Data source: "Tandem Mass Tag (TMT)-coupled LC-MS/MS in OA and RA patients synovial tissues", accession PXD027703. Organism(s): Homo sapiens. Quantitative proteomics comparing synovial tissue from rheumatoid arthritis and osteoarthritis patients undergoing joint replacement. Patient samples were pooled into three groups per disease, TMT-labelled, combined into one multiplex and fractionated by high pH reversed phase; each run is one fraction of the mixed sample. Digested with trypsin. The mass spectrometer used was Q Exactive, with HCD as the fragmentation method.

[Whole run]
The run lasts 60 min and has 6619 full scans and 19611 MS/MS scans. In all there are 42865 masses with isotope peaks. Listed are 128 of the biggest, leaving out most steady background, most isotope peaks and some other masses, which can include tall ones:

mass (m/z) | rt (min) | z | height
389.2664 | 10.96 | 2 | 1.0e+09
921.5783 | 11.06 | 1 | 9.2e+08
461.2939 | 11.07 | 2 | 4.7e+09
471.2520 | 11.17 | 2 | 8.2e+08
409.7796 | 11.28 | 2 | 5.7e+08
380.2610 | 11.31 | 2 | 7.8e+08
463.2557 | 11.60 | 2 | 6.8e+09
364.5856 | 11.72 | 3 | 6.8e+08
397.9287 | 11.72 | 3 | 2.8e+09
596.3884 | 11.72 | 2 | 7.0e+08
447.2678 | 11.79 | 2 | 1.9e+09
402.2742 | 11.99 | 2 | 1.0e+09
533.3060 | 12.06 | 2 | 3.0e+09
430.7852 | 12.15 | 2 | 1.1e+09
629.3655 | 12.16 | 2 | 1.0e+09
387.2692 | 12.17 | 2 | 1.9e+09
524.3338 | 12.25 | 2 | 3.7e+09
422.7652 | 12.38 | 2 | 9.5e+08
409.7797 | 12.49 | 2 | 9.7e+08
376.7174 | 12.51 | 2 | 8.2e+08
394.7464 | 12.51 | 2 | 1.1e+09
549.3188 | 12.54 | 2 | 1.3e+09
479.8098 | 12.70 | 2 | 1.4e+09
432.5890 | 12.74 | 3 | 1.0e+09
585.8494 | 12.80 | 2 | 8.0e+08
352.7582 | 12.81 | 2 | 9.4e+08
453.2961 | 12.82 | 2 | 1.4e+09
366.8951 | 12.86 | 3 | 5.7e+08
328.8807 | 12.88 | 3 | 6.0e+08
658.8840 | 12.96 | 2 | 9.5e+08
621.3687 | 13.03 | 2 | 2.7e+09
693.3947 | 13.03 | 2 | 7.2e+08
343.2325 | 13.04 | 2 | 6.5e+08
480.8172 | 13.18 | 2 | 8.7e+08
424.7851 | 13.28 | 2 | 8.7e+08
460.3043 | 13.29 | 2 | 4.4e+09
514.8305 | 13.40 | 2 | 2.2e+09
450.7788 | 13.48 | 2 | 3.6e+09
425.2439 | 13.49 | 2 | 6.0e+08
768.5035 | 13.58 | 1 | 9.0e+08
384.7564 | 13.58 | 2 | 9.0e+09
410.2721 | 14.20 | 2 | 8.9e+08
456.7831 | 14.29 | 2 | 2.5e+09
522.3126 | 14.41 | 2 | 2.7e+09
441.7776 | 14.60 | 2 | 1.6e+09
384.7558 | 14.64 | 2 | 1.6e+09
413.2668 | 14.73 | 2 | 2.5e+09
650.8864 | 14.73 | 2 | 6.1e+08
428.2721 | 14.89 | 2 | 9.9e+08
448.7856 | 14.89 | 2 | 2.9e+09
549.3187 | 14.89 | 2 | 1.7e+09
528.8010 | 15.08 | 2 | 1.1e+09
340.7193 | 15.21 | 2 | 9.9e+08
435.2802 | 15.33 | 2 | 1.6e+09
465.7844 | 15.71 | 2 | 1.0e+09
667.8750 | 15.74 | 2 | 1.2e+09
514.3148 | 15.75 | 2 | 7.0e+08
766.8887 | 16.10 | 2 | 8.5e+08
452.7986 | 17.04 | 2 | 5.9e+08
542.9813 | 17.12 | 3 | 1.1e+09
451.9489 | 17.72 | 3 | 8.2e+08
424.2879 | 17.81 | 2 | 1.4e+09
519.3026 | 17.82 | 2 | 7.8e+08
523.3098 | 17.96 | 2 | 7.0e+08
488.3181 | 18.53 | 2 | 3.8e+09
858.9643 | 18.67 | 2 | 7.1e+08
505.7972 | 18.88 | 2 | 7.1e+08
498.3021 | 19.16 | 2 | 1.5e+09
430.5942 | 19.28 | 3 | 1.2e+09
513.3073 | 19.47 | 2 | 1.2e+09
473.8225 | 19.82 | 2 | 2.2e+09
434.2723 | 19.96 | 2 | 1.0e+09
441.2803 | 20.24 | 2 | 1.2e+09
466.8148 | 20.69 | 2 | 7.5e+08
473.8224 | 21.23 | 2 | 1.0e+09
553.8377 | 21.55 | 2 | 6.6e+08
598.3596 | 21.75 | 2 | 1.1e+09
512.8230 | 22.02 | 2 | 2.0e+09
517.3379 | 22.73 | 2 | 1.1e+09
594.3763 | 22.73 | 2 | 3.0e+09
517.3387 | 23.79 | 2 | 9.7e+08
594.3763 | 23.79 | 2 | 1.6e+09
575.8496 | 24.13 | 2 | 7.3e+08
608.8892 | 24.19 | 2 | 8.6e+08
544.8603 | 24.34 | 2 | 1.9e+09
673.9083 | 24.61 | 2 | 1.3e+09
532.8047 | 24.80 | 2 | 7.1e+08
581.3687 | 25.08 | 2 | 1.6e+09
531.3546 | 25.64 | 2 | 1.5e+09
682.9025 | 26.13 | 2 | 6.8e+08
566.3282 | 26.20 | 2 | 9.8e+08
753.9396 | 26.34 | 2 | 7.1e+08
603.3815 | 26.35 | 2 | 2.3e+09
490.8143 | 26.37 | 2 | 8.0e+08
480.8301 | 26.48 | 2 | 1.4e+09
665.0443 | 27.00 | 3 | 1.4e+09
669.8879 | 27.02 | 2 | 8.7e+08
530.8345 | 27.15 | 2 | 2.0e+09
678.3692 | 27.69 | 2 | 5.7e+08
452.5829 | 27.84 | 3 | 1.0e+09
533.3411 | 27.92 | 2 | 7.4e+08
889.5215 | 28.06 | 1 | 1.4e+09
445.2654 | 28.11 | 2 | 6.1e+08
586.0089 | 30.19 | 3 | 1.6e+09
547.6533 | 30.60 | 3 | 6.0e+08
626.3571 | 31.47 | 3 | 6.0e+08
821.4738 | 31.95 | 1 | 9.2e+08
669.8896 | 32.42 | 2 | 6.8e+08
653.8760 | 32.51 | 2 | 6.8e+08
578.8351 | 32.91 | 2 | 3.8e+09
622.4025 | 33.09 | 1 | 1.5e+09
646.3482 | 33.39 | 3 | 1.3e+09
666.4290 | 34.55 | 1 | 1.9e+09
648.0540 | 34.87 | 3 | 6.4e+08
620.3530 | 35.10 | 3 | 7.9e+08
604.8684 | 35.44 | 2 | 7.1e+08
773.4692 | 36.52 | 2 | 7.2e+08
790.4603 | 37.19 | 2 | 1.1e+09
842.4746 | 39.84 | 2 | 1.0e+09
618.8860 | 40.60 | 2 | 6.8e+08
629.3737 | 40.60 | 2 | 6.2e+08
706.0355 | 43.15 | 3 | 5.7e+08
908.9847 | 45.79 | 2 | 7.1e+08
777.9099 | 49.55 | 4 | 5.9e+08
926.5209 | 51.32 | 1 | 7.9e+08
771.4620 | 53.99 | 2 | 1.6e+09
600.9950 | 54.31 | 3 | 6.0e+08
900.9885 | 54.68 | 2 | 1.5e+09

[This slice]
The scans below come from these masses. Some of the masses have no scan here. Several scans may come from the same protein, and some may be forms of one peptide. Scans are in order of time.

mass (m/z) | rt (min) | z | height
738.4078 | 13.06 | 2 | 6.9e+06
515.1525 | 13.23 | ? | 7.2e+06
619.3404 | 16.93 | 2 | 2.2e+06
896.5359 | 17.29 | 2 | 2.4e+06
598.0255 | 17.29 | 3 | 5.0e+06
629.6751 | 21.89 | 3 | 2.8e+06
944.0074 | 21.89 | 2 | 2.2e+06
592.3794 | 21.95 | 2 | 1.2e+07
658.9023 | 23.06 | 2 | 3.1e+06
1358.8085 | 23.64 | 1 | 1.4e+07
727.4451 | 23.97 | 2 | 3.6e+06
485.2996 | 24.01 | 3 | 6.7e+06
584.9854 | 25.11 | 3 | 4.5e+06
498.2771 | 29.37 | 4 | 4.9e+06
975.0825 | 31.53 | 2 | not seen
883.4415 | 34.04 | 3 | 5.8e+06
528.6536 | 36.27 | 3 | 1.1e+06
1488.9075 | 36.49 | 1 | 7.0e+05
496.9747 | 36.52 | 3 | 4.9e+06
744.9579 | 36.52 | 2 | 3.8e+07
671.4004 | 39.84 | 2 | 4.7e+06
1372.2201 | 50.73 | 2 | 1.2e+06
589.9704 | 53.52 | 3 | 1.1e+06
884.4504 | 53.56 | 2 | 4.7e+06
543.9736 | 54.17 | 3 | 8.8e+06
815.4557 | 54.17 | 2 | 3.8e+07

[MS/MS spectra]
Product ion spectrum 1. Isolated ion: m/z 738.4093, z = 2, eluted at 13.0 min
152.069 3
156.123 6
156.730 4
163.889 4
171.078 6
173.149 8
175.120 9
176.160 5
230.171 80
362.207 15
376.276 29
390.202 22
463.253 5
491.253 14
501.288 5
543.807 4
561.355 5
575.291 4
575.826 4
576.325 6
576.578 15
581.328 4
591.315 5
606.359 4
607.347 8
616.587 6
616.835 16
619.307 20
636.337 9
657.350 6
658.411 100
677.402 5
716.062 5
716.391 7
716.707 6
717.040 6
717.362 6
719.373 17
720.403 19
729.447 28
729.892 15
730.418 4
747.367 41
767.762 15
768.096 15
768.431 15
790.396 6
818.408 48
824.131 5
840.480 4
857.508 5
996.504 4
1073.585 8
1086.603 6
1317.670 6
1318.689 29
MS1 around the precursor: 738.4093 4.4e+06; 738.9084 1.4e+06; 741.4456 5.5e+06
Fragment annotation: whole tag at 230.171, a1 at 362.207, y1 at 376.276, b1 at 390.202, a2 at 463.253, b2 at 491.253, y8++ at 543.807, y3 at 561.355, a3 at 591.315, b3 at 619.307, y4 at 658.411, a4 at 719.373, y5 at 729.447, precursor-NH3++ at 729.892, b4 at 747.367, b5 at 818.408, y6-NH3 at 840.480, y6 at 857.508, y8 at 1086.603
Candidate: [TMT6plex]-C[Carbamidomethyl]TQQAPGQK[TMT6plex] [99%]

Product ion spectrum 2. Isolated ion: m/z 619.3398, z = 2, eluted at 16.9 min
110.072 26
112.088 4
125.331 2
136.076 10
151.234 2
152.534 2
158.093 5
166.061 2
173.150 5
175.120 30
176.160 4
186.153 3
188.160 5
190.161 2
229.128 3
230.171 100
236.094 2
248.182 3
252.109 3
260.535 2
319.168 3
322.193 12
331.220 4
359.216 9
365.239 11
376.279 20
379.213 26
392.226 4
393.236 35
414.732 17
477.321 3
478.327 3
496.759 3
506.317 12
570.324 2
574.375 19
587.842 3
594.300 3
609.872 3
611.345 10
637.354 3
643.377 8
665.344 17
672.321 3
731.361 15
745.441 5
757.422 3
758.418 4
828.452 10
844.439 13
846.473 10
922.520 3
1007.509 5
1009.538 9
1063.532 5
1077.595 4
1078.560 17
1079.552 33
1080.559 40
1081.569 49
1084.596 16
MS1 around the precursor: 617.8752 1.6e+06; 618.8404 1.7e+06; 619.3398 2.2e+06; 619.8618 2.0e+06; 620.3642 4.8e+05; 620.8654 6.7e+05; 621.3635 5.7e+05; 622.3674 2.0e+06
Fragment annotation: imm(H) at 110.072, imm(R-NH3) at 112.088, imm(Y) at 136.076, y1-NH3 at 158.093, y1 at 175.120, y2-NH3 at 229.128, whole tag at 230.171, a1 at 365.239, b4++ at 379.213, b1 at 393.236, b5++ at 414.732, a2 at 478.327, b2 at 506.317, y5 at 594.300, b3 at 643.377, y6 at 731.361, b4 at 757.422, b5 at 828.452, y7 at 844.439
Candidate: [TMT6plex]-YLHNAYAR picked at isotope +1 [99%]

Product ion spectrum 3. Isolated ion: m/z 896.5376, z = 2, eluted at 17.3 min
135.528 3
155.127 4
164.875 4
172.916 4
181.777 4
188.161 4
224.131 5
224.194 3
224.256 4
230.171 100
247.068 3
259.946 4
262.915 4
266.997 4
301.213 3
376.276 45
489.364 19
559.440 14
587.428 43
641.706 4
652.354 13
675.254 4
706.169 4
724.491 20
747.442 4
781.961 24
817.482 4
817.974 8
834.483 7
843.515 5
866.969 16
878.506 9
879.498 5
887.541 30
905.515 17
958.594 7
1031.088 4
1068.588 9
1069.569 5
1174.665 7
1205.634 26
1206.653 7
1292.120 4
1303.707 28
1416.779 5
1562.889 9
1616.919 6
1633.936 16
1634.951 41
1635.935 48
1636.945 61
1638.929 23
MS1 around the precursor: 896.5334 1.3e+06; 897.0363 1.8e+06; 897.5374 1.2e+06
Fragment annotation: whole tag at 230.171, y1 at 376.276, y2 at 489.364, a1 at 559.440, b1 at 587.428, b7++ at 652.354, b2 at 724.491, y4 at 747.442, y5 at 834.483, b3 at 887.541, y6 at 905.515, b4 at 958.594, y7 at 1068.588, b6 at 1174.665, y8 at 1205.634, b7 at 1303.707, b8 at 1416.779
Candidate: [TMT6plex]-K[TMT6plex]HYASEEIK[TMT6plex] [99%]

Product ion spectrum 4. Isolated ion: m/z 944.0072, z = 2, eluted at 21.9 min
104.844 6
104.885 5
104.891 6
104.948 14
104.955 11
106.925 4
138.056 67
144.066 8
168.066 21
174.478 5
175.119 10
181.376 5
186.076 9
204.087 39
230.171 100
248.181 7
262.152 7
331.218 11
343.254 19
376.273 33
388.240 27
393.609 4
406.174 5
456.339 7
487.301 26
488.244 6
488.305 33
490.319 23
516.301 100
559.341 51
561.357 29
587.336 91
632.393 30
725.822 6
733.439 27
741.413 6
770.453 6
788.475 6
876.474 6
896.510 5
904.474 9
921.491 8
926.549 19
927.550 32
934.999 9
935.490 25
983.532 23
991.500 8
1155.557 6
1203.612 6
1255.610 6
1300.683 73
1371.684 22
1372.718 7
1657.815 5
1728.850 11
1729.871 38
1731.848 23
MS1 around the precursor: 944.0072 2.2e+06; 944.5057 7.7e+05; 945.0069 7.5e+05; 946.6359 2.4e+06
Fragment annotation: whole tag at 230.171, b1 at 331.218, y1 at 376.273, b2 at 388.240, a3 at 488.305, y2 at 490.319, b3 at 516.301, a4 at 559.341, y3 at 561.357, b4 at 587.336, y4 at 632.393, y5 at 733.439, b6 at 741.413, a7 at 876.474, y6 at 896.510, b7 at 904.474, precursor-H2O++ at 934.999, precursor-NH3++ at 935.490, y7 at 983.532, b8 at 991.500, y9 at 1203.612, b10 at 1255.610, y10 at 1300.683, y11 at 1371.684
Candidate: [TMT6plex]-TGQAPGYSYTAANK[TMT6plex] [99%]

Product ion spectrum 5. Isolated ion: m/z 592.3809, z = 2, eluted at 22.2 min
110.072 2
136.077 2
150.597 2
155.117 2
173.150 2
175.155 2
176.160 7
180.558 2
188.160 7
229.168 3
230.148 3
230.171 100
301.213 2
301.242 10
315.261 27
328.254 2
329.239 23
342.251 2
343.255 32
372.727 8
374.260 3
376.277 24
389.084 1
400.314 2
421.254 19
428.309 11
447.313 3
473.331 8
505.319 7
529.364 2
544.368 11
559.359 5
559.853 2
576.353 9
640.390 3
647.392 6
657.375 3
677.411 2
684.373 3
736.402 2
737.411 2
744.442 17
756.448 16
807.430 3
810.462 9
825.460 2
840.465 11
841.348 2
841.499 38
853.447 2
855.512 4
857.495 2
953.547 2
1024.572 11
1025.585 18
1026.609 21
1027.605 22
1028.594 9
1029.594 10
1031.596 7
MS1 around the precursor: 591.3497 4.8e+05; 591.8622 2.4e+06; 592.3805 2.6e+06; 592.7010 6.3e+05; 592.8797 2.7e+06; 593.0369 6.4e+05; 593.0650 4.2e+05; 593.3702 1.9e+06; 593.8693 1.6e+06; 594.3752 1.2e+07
Fragment annotation: whole tag at 230.171, a1 at 315.261, b1 at 343.255, y5++ at 372.727, y1 at 376.277, y6++ at 421.254, y2 at 505.319, y3 at 576.353, y4 at 647.392, y5 at 744.442, y6 at 841.499
Candidate: [TMT6plex]-LPPAAEK[TMT6plex] [99%]

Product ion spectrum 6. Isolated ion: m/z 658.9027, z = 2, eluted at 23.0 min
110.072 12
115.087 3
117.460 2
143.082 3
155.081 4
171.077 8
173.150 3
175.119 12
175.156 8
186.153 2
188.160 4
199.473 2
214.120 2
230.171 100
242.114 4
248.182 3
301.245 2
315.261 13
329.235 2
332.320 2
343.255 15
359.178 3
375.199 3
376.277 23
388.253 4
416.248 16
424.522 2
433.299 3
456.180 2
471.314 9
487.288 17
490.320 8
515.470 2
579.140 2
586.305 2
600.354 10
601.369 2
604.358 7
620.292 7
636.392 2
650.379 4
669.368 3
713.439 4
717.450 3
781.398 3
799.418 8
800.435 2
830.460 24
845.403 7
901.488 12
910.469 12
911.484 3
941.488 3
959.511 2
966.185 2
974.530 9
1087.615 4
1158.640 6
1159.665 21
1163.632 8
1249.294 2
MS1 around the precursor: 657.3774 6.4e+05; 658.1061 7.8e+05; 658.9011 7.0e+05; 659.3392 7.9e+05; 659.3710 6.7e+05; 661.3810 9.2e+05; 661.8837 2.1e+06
Fragment annotation: whole tag at 230.171, a1 at 315.261, b1 at 343.255, y1 at 376.277, b2 at 471.314, y2 at 490.320, b3 at 600.354, y3 at 604.358, precursor-NH3++ at 650.379, b4 at 713.439, y4 at 717.450, y6 at 974.530
Candidate: [TMT6plex]-IQEINNK[TMT6plex] [99%]

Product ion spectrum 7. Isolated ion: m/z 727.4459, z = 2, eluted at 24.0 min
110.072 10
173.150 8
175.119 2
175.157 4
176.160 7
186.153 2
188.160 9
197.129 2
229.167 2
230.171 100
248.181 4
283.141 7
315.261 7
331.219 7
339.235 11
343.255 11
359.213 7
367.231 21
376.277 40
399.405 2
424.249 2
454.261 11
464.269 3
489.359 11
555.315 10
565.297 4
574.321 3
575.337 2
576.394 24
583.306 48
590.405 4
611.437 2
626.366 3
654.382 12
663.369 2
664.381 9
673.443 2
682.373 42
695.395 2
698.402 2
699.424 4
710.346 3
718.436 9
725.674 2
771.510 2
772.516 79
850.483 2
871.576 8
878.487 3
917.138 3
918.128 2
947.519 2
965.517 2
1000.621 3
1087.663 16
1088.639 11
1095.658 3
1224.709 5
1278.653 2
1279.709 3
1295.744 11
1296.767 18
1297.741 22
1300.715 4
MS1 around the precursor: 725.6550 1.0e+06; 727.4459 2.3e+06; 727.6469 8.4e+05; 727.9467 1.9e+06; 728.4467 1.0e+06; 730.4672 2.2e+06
Fragment annotation: imm(H) at 110.072, int VP at 197.129, whole tag at 230.171, a1 at 339.235, b1 at 367.231, y1 at 376.277, b2 at 454.261, y2 at 489.359, a3 at 555.315, b3-H2O at 565.297, y3 at 576.394, b3 at 583.306, a4 at 654.382, b4 at 682.373, precursor-H2O++ at 718.436, y5 at 772.516, y6 at 871.576, b6 at 878.487, b7-H2O at 947.519, b7 at 965.517, y7 at 1000.621, y8 at 1087.663
Candidate: [TMT6plex]-HSEVPVSLK[TMT6plex] [99%]

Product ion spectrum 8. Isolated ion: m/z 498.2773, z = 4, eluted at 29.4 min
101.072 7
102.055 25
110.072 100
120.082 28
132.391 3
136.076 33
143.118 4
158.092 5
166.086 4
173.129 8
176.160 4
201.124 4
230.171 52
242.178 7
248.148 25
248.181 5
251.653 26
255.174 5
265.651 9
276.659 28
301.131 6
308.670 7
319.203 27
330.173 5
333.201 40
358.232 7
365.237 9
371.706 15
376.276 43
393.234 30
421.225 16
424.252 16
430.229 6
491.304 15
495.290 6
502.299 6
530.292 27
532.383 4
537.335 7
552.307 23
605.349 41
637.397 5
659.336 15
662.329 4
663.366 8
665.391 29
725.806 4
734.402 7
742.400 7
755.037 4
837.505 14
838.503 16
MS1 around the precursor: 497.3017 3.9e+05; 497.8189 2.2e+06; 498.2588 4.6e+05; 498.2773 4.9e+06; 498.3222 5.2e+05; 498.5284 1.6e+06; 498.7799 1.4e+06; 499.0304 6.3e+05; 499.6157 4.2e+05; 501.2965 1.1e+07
Fragment annotation: imm(E) at 102.055, imm(H) at 110.072, imm(Y) at 136.076, int IS-CO at 173.129, int IS at 201.124, whole tag at 230.171, b2++ at 265.651, int YH at 301.131, b3++ at 330.173, a1 at 365.237, y4++ at 371.706, y1 at 376.276, b1 at 393.234, b5-H2O++ at 421.225, b5++ at 430.229, y2 at 491.304, a2 at 502.299, b2 at 530.292, y3 at 605.349, b3 at 659.336, y4 at 742.400
Candidate: [TMT6plex]-YHEISIIYHNDK[TMT6plex] [99%]

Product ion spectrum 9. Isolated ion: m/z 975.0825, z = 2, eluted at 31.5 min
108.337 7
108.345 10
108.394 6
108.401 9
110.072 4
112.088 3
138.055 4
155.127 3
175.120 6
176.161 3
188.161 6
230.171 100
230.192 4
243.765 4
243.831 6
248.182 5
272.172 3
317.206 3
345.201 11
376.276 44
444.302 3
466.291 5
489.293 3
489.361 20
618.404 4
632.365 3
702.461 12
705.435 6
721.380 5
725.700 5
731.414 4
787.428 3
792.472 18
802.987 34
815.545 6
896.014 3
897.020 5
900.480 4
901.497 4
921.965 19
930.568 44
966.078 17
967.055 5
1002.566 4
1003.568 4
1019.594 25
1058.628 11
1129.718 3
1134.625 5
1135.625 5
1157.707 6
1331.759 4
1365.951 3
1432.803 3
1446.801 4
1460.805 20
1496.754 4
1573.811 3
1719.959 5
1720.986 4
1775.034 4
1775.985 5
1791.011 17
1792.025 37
Fragment annotation: whole tag at 230.171, a1 at 317.206, b1 at 345.201, y1 at 376.276, y2 at 489.361, y3 at 618.404, b2 at 702.461, y4 at 705.435, y5 at 792.472, y10++ at 802.987, b3 at 815.545, b4 at 930.568, precursor-H2O++ at 966.078, y7-NH3 at 1002.566, y7-NH3 iso1 at 1003.568, y7 at 1019.594, b5 at 1058.628, y8 at 1134.625, y8 iso1 at 1135.625, b6 at 1157.707, b8 at 1331.759, a9 at 1432.803, b9 at 1460.805
Candidate: [TMT6plex]-DK[TMT6plex]LDQVSSEIK[TMT6plex] [99%]

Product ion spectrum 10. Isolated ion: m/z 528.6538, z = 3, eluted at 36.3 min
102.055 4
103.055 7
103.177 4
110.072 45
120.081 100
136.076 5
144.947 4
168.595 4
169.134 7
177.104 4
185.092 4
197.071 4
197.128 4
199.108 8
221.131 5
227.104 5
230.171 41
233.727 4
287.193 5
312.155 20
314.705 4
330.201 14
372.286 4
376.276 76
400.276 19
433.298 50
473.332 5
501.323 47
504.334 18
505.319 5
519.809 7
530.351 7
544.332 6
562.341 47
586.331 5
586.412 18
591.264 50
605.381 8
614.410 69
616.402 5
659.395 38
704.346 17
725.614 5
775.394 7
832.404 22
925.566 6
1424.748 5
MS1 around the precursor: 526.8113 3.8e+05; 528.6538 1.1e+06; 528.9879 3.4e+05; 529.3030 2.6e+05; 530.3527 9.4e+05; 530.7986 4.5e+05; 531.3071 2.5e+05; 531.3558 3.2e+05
Fragment annotation: imm(E) at 102.055, int PV-CO at 169.134, int PV at 197.128, int PE-CO at 199.108, int PE at 227.104, whole tag at 230.171, b1 at 287.193, int PVD at 312.155, y4++ at 330.201, a2 at 372.286, y1 at 376.276, b2 at 400.276, y2 at 433.298, a3 at 473.332, b3 at 501.323, y3-H2O at 544.332, y3 at 562.341, a4 at 586.412, b4 at 614.410, y4 at 659.395, b7 at 925.566
Candidate: [TMT6plex]-GITLPVDPEGK[TMT6plex] [99%]

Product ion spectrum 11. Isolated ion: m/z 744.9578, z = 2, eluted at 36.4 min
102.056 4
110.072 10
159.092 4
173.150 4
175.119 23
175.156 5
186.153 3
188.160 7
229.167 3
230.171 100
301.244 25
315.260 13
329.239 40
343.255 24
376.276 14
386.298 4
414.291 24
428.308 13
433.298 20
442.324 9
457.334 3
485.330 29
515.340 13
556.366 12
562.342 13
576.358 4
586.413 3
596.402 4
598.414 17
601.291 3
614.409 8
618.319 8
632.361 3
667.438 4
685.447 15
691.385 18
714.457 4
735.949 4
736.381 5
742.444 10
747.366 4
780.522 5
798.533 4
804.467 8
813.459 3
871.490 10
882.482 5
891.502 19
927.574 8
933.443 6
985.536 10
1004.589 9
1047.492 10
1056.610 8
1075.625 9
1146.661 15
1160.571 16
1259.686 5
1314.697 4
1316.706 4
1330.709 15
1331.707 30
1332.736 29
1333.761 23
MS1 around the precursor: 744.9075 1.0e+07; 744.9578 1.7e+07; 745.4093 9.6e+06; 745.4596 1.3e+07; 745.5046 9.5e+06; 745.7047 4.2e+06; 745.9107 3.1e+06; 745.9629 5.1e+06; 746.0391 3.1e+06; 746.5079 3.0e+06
Fragment annotation: imm(E) at 102.056, whole tag at 230.171, a1 at 315.260, b1 at 343.255, y1 at 376.276, a2 at 386.298, b2 at 414.291, y2 at 433.298, a3 at 457.334, b3 at 485.330, y3 at 562.342, b4 at 598.414, b5-H2O at 667.438, b5 at 685.447, y4 at 691.385, precursor-H2O++ at 735.949, b6-H2O at 780.522, b6 at 798.533, y5 at 804.467, y6 at 891.502, b7 at 927.574, y7 at 1004.589, b8 at 1056.610, y8 at 1075.625, y9 at 1146.661
Candidate: [TMT6plex]-LAALSIEEGK[TMT6plex] [99%]

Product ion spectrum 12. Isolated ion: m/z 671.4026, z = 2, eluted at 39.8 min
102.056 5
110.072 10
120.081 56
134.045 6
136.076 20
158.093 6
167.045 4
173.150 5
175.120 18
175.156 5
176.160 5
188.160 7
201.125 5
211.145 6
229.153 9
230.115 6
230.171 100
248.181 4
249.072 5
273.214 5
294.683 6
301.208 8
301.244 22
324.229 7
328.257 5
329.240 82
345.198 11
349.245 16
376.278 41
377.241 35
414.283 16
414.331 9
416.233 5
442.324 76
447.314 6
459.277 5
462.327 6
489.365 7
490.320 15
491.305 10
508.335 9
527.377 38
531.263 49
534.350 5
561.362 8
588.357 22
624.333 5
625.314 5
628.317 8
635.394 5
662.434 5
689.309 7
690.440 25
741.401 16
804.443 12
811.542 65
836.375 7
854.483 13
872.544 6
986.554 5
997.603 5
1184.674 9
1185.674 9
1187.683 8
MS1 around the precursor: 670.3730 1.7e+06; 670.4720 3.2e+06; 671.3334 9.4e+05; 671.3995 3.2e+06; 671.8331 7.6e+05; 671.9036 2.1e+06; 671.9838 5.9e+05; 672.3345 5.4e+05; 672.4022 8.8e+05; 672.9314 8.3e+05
Fragment annotation: y1-NH3 at 158.093, y1 at 175.120, whole tag at 230.171, y5++ at 301.208, b1 at 345.198, b2 at 416.233, b3 at 531.263, b4 at 628.317, b5 at 741.401, y7 at 811.542, b6 at 854.483, y9 at 997.603
Candidate: [TMT6plex]-DADPILISLR [99%]

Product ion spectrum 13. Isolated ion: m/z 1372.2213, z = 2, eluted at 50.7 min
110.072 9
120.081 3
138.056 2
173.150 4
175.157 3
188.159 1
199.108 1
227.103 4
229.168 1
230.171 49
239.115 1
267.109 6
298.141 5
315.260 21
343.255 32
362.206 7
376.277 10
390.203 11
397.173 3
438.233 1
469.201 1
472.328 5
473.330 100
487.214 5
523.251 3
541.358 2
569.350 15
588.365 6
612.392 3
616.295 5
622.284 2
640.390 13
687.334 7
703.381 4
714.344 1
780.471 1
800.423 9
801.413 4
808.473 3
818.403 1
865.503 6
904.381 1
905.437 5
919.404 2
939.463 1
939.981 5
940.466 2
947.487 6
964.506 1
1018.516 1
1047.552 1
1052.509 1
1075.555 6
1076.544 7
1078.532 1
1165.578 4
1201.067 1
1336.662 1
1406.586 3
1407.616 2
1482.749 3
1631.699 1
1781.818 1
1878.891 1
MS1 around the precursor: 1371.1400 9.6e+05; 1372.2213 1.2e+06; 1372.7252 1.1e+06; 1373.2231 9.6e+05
Fragment annotation: imm(F) at 120.081, int PE-CO at 199.108, int PE at 227.103, whole tag at 230.171, int PEA at 298.141, a1 at 315.260, b1 at 343.255, y1 at 376.277, int PPSD at 397.173, y2 at 473.330, int PEAPAG at 523.251, a3 at 541.358, b3 at 569.350, y3 at 588.365, a4 at 612.392, b4 at 640.390, y4 at 703.381, b6 at 808.473, y5 at 818.403, b7 at 865.503, y6 at 905.437, y15++ at 939.981, y7 at 1018.516, y18++ at 1052.509, y8 at 1165.578, y11 at 1482.749
Candidate: [TMT6plex]-IPEAPAGPPSDFGLFLSDDDPK[TMT6plex] [99%]

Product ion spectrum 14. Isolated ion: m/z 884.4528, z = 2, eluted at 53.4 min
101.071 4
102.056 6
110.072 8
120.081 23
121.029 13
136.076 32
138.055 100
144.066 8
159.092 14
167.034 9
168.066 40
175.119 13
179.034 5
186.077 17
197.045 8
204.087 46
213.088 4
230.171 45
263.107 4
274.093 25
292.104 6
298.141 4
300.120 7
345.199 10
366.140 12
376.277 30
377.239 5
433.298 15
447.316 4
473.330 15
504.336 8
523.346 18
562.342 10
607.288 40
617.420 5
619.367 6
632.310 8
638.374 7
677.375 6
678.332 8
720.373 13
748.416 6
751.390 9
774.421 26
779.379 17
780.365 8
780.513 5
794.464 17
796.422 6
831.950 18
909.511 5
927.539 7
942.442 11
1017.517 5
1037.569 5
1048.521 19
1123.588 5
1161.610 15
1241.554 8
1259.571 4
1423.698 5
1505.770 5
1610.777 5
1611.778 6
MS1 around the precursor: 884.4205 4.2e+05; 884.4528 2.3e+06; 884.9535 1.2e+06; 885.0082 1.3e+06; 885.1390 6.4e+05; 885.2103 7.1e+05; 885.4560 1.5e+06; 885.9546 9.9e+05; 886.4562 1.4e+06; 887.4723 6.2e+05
Fragment annotation: imm(E) at 102.056, imm(F) at 120.081, imm(W) at 159.092, y1 at 175.119, whole tag at 230.171, b1 at 345.199, b3 at 607.288, b4 at 720.373, y6 at 751.390, b7 at 1017.517, y9 at 1048.521, y10 at 1161.610, y12 at 1423.698
Candidate: [TMT6plex]-DFDIPAEFSGVWR [90%]

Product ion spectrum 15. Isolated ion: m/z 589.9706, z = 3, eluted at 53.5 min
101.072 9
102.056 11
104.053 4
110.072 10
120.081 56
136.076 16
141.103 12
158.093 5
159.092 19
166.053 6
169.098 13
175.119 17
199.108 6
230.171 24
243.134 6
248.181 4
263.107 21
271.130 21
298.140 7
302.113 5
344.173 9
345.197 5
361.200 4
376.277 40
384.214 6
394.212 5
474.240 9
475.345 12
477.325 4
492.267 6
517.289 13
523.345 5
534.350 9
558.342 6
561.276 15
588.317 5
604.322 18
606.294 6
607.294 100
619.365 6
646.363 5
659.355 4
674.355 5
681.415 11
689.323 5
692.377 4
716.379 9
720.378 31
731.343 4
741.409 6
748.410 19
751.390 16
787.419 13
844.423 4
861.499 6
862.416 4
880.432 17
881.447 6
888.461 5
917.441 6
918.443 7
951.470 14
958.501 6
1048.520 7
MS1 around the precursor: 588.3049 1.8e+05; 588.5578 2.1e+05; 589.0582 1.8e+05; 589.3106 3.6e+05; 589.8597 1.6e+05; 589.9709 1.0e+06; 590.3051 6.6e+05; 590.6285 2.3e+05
Same neutral mass as scan 14, in a different charge state and at about the same time. Shared peaks include scan 14's b1, b3, b4, y1, y6 and y9.
Fragment annotation: imm(E) at 102.056, imm(F) at 120.081, int PA-CO at 141.103, y1-NH3 at 158.093, imm(W) at 159.092, int PA at 169.098, y1 at 175.119, whole tag at 230.171, int PAE at 298.140, y2-NH3 at 344.173, b1 at 345.197, y2 at 361.200, b2 at 492.267, y4 at 517.289, y5 at 604.322, b3 at 607.294, b4 at 720.378, y6 at 751.390, y7-H2O at 862.416, y7 at 880.432, b6 at 888.461, y8 at 951.470, y9 at 1048.520
Candidate: [TMT6plex]-DFDIPAEFSGVWR [99%]

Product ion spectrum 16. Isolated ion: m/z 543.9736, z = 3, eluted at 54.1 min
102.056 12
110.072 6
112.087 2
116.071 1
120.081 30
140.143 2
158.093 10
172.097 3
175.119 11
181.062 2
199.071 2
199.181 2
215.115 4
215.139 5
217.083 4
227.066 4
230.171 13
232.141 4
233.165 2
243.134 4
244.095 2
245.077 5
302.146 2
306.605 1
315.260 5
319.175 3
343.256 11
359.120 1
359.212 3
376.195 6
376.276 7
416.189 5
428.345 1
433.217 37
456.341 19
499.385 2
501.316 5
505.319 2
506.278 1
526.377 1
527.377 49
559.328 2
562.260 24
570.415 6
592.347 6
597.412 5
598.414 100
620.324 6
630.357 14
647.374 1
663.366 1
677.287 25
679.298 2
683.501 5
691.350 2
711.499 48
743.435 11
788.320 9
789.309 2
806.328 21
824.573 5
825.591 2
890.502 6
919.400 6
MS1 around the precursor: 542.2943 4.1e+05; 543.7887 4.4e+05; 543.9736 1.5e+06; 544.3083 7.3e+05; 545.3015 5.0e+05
Fragment annotation: imm(E) at 102.056, imm(R-NH3) at 112.087, y1-NH3 at 158.093, y1 at 175.119, y2-NH3 at 215.115, int LE-CO at 215.139, int ED-CO at 217.083, int ED-H2O at 227.066, whole tag at 230.171, y2 at 232.141, int LE at 243.134, int EGG at 244.095, int ED at 245.077, y3-NH3 at 302.146, a1 at 315.260, y3 at 319.175, b1 at 343.256, int DEGG at 359.120, y4 at 376.195, y5-NH3 at 416.189, a2 at 428.345, y5 at 433.217, b2 at 456.341, a3 at 499.385, b3 at 527.377, y6 at 562.260, a4 at 570.415, b4 at 598.414, y7 at 677.287, a5 at 683.501, b5 at 711.499, y8-H2O at 788.320, y8-NH3 at 789.309, y8 at 806.328
Candidate: [TMT6plex]-LLAALLEDEGGSGR [99%]

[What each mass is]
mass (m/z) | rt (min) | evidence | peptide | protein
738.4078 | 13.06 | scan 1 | [TMT6plex]-C[Carbamidomethyl]TQQAPGQK[TMT6plex] | TLN1 (or a close relative)
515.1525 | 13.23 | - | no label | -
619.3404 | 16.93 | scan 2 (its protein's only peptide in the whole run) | [TMT6plex]-YLHNAYAR picked at isotope +1 | CLIC2 (rests on one peptide)
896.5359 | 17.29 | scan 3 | [TMT6plex]-K[TMT6plex]HYASEEIK[TMT6plex] | SPTBN1
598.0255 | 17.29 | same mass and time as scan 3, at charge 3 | [TMT6plex]-K[TMT6plex]HYASEEIK[TMT6plex] | SPTBN1
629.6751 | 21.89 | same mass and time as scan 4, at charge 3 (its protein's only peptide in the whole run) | [TMT6plex]-TGQAPGYSYTAANK[TMT6plex] | CYCS (rests on one peptide)
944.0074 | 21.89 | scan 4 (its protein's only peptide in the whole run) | [TMT6plex]-TGQAPGYSYTAANK[TMT6plex] | CYCS (rests on one peptide)
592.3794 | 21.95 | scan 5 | [TMT6plex]-LPPAAEK[TMT6plex] | LAMA4
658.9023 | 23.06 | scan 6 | [TMT6plex]-IQEINNK[TMT6plex] | LAMA4
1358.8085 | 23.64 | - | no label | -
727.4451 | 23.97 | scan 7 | [TMT6plex]-HSEVPVSLK[TMT6plex] | SPTBN1
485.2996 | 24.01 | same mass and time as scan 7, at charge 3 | [TMT6plex]-HSEVPVSLK[TMT6plex] | SPTBN1
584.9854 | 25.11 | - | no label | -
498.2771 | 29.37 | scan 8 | [TMT6plex]-YHEISIIYHNDK[TMT6plex] | LAMA4
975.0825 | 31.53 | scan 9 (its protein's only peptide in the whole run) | [TMT6plex]-DK[TMT6plex]LDQVSSEIK[TMT6plex] | HSD17B12 (rests on one peptide)
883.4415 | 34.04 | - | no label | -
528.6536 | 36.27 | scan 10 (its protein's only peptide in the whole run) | [TMT6plex]-GITLPVDPEGK[TMT6plex] | HNRNPF (rests on one peptide)
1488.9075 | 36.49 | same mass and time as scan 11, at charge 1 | [TMT6plex]-LAALSIEEGK[TMT6plex] | LAMA4
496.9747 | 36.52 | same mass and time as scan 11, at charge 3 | [TMT6plex]-LAALSIEEGK[TMT6plex] | LAMA4
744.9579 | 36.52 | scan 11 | [TMT6plex]-LAALSIEEGK[TMT6plex] | LAMA4
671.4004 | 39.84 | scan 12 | [TMT6plex]-DADPILISLR | CORO1B
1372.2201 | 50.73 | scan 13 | [TMT6plex]-IPEAPAGPPSDFGLFLSDDDPK[TMT6plex] | TLN1
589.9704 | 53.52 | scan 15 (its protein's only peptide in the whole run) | [TMT6plex]-DFDIPAEFSGVWR | CLIC2 (rests on one peptide)
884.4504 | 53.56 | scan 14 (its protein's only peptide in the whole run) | [TMT6plex]-DFDIPAEFSGVWR | CLIC2 (rests on one peptide)
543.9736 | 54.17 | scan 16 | [TMT6plex]-LLAALLEDEGGSGR | TLN1
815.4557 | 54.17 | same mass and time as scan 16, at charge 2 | [TMT6plex]-LLAALLEDEGGSGR | TLN1

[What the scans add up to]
- Scans 1, 13 and 16: 3 peptides of Talin-1 (TLN1, Q9Y490). These scans cover residues 36-57, 593-606 and 1353-1361 of its 2541 residues. 1 of the peptides could also come from a close relative.
- Scans 2, 14 and 15: 2 peptides of Chloride intracellular channel protein 2 (CLIC2, O15247). These scans cover residues 202-222 of its 247 residues.
- Scans 3 and 7: 2 peptides of Spectrin beta chain, non-erythrocytic 1 (SPTBN1, Q01082). These scans cover residues 1981-1989 and 2250-2258 of its 2364 residues.
- Scans 5, 6, 8 and 11: 4 peptides of Laminin subunit alpha-4 (LAMA4, Q16363). These scans cover residues 60-66, 286-295, 395-401 and 1136-1147 of its 1823 residues.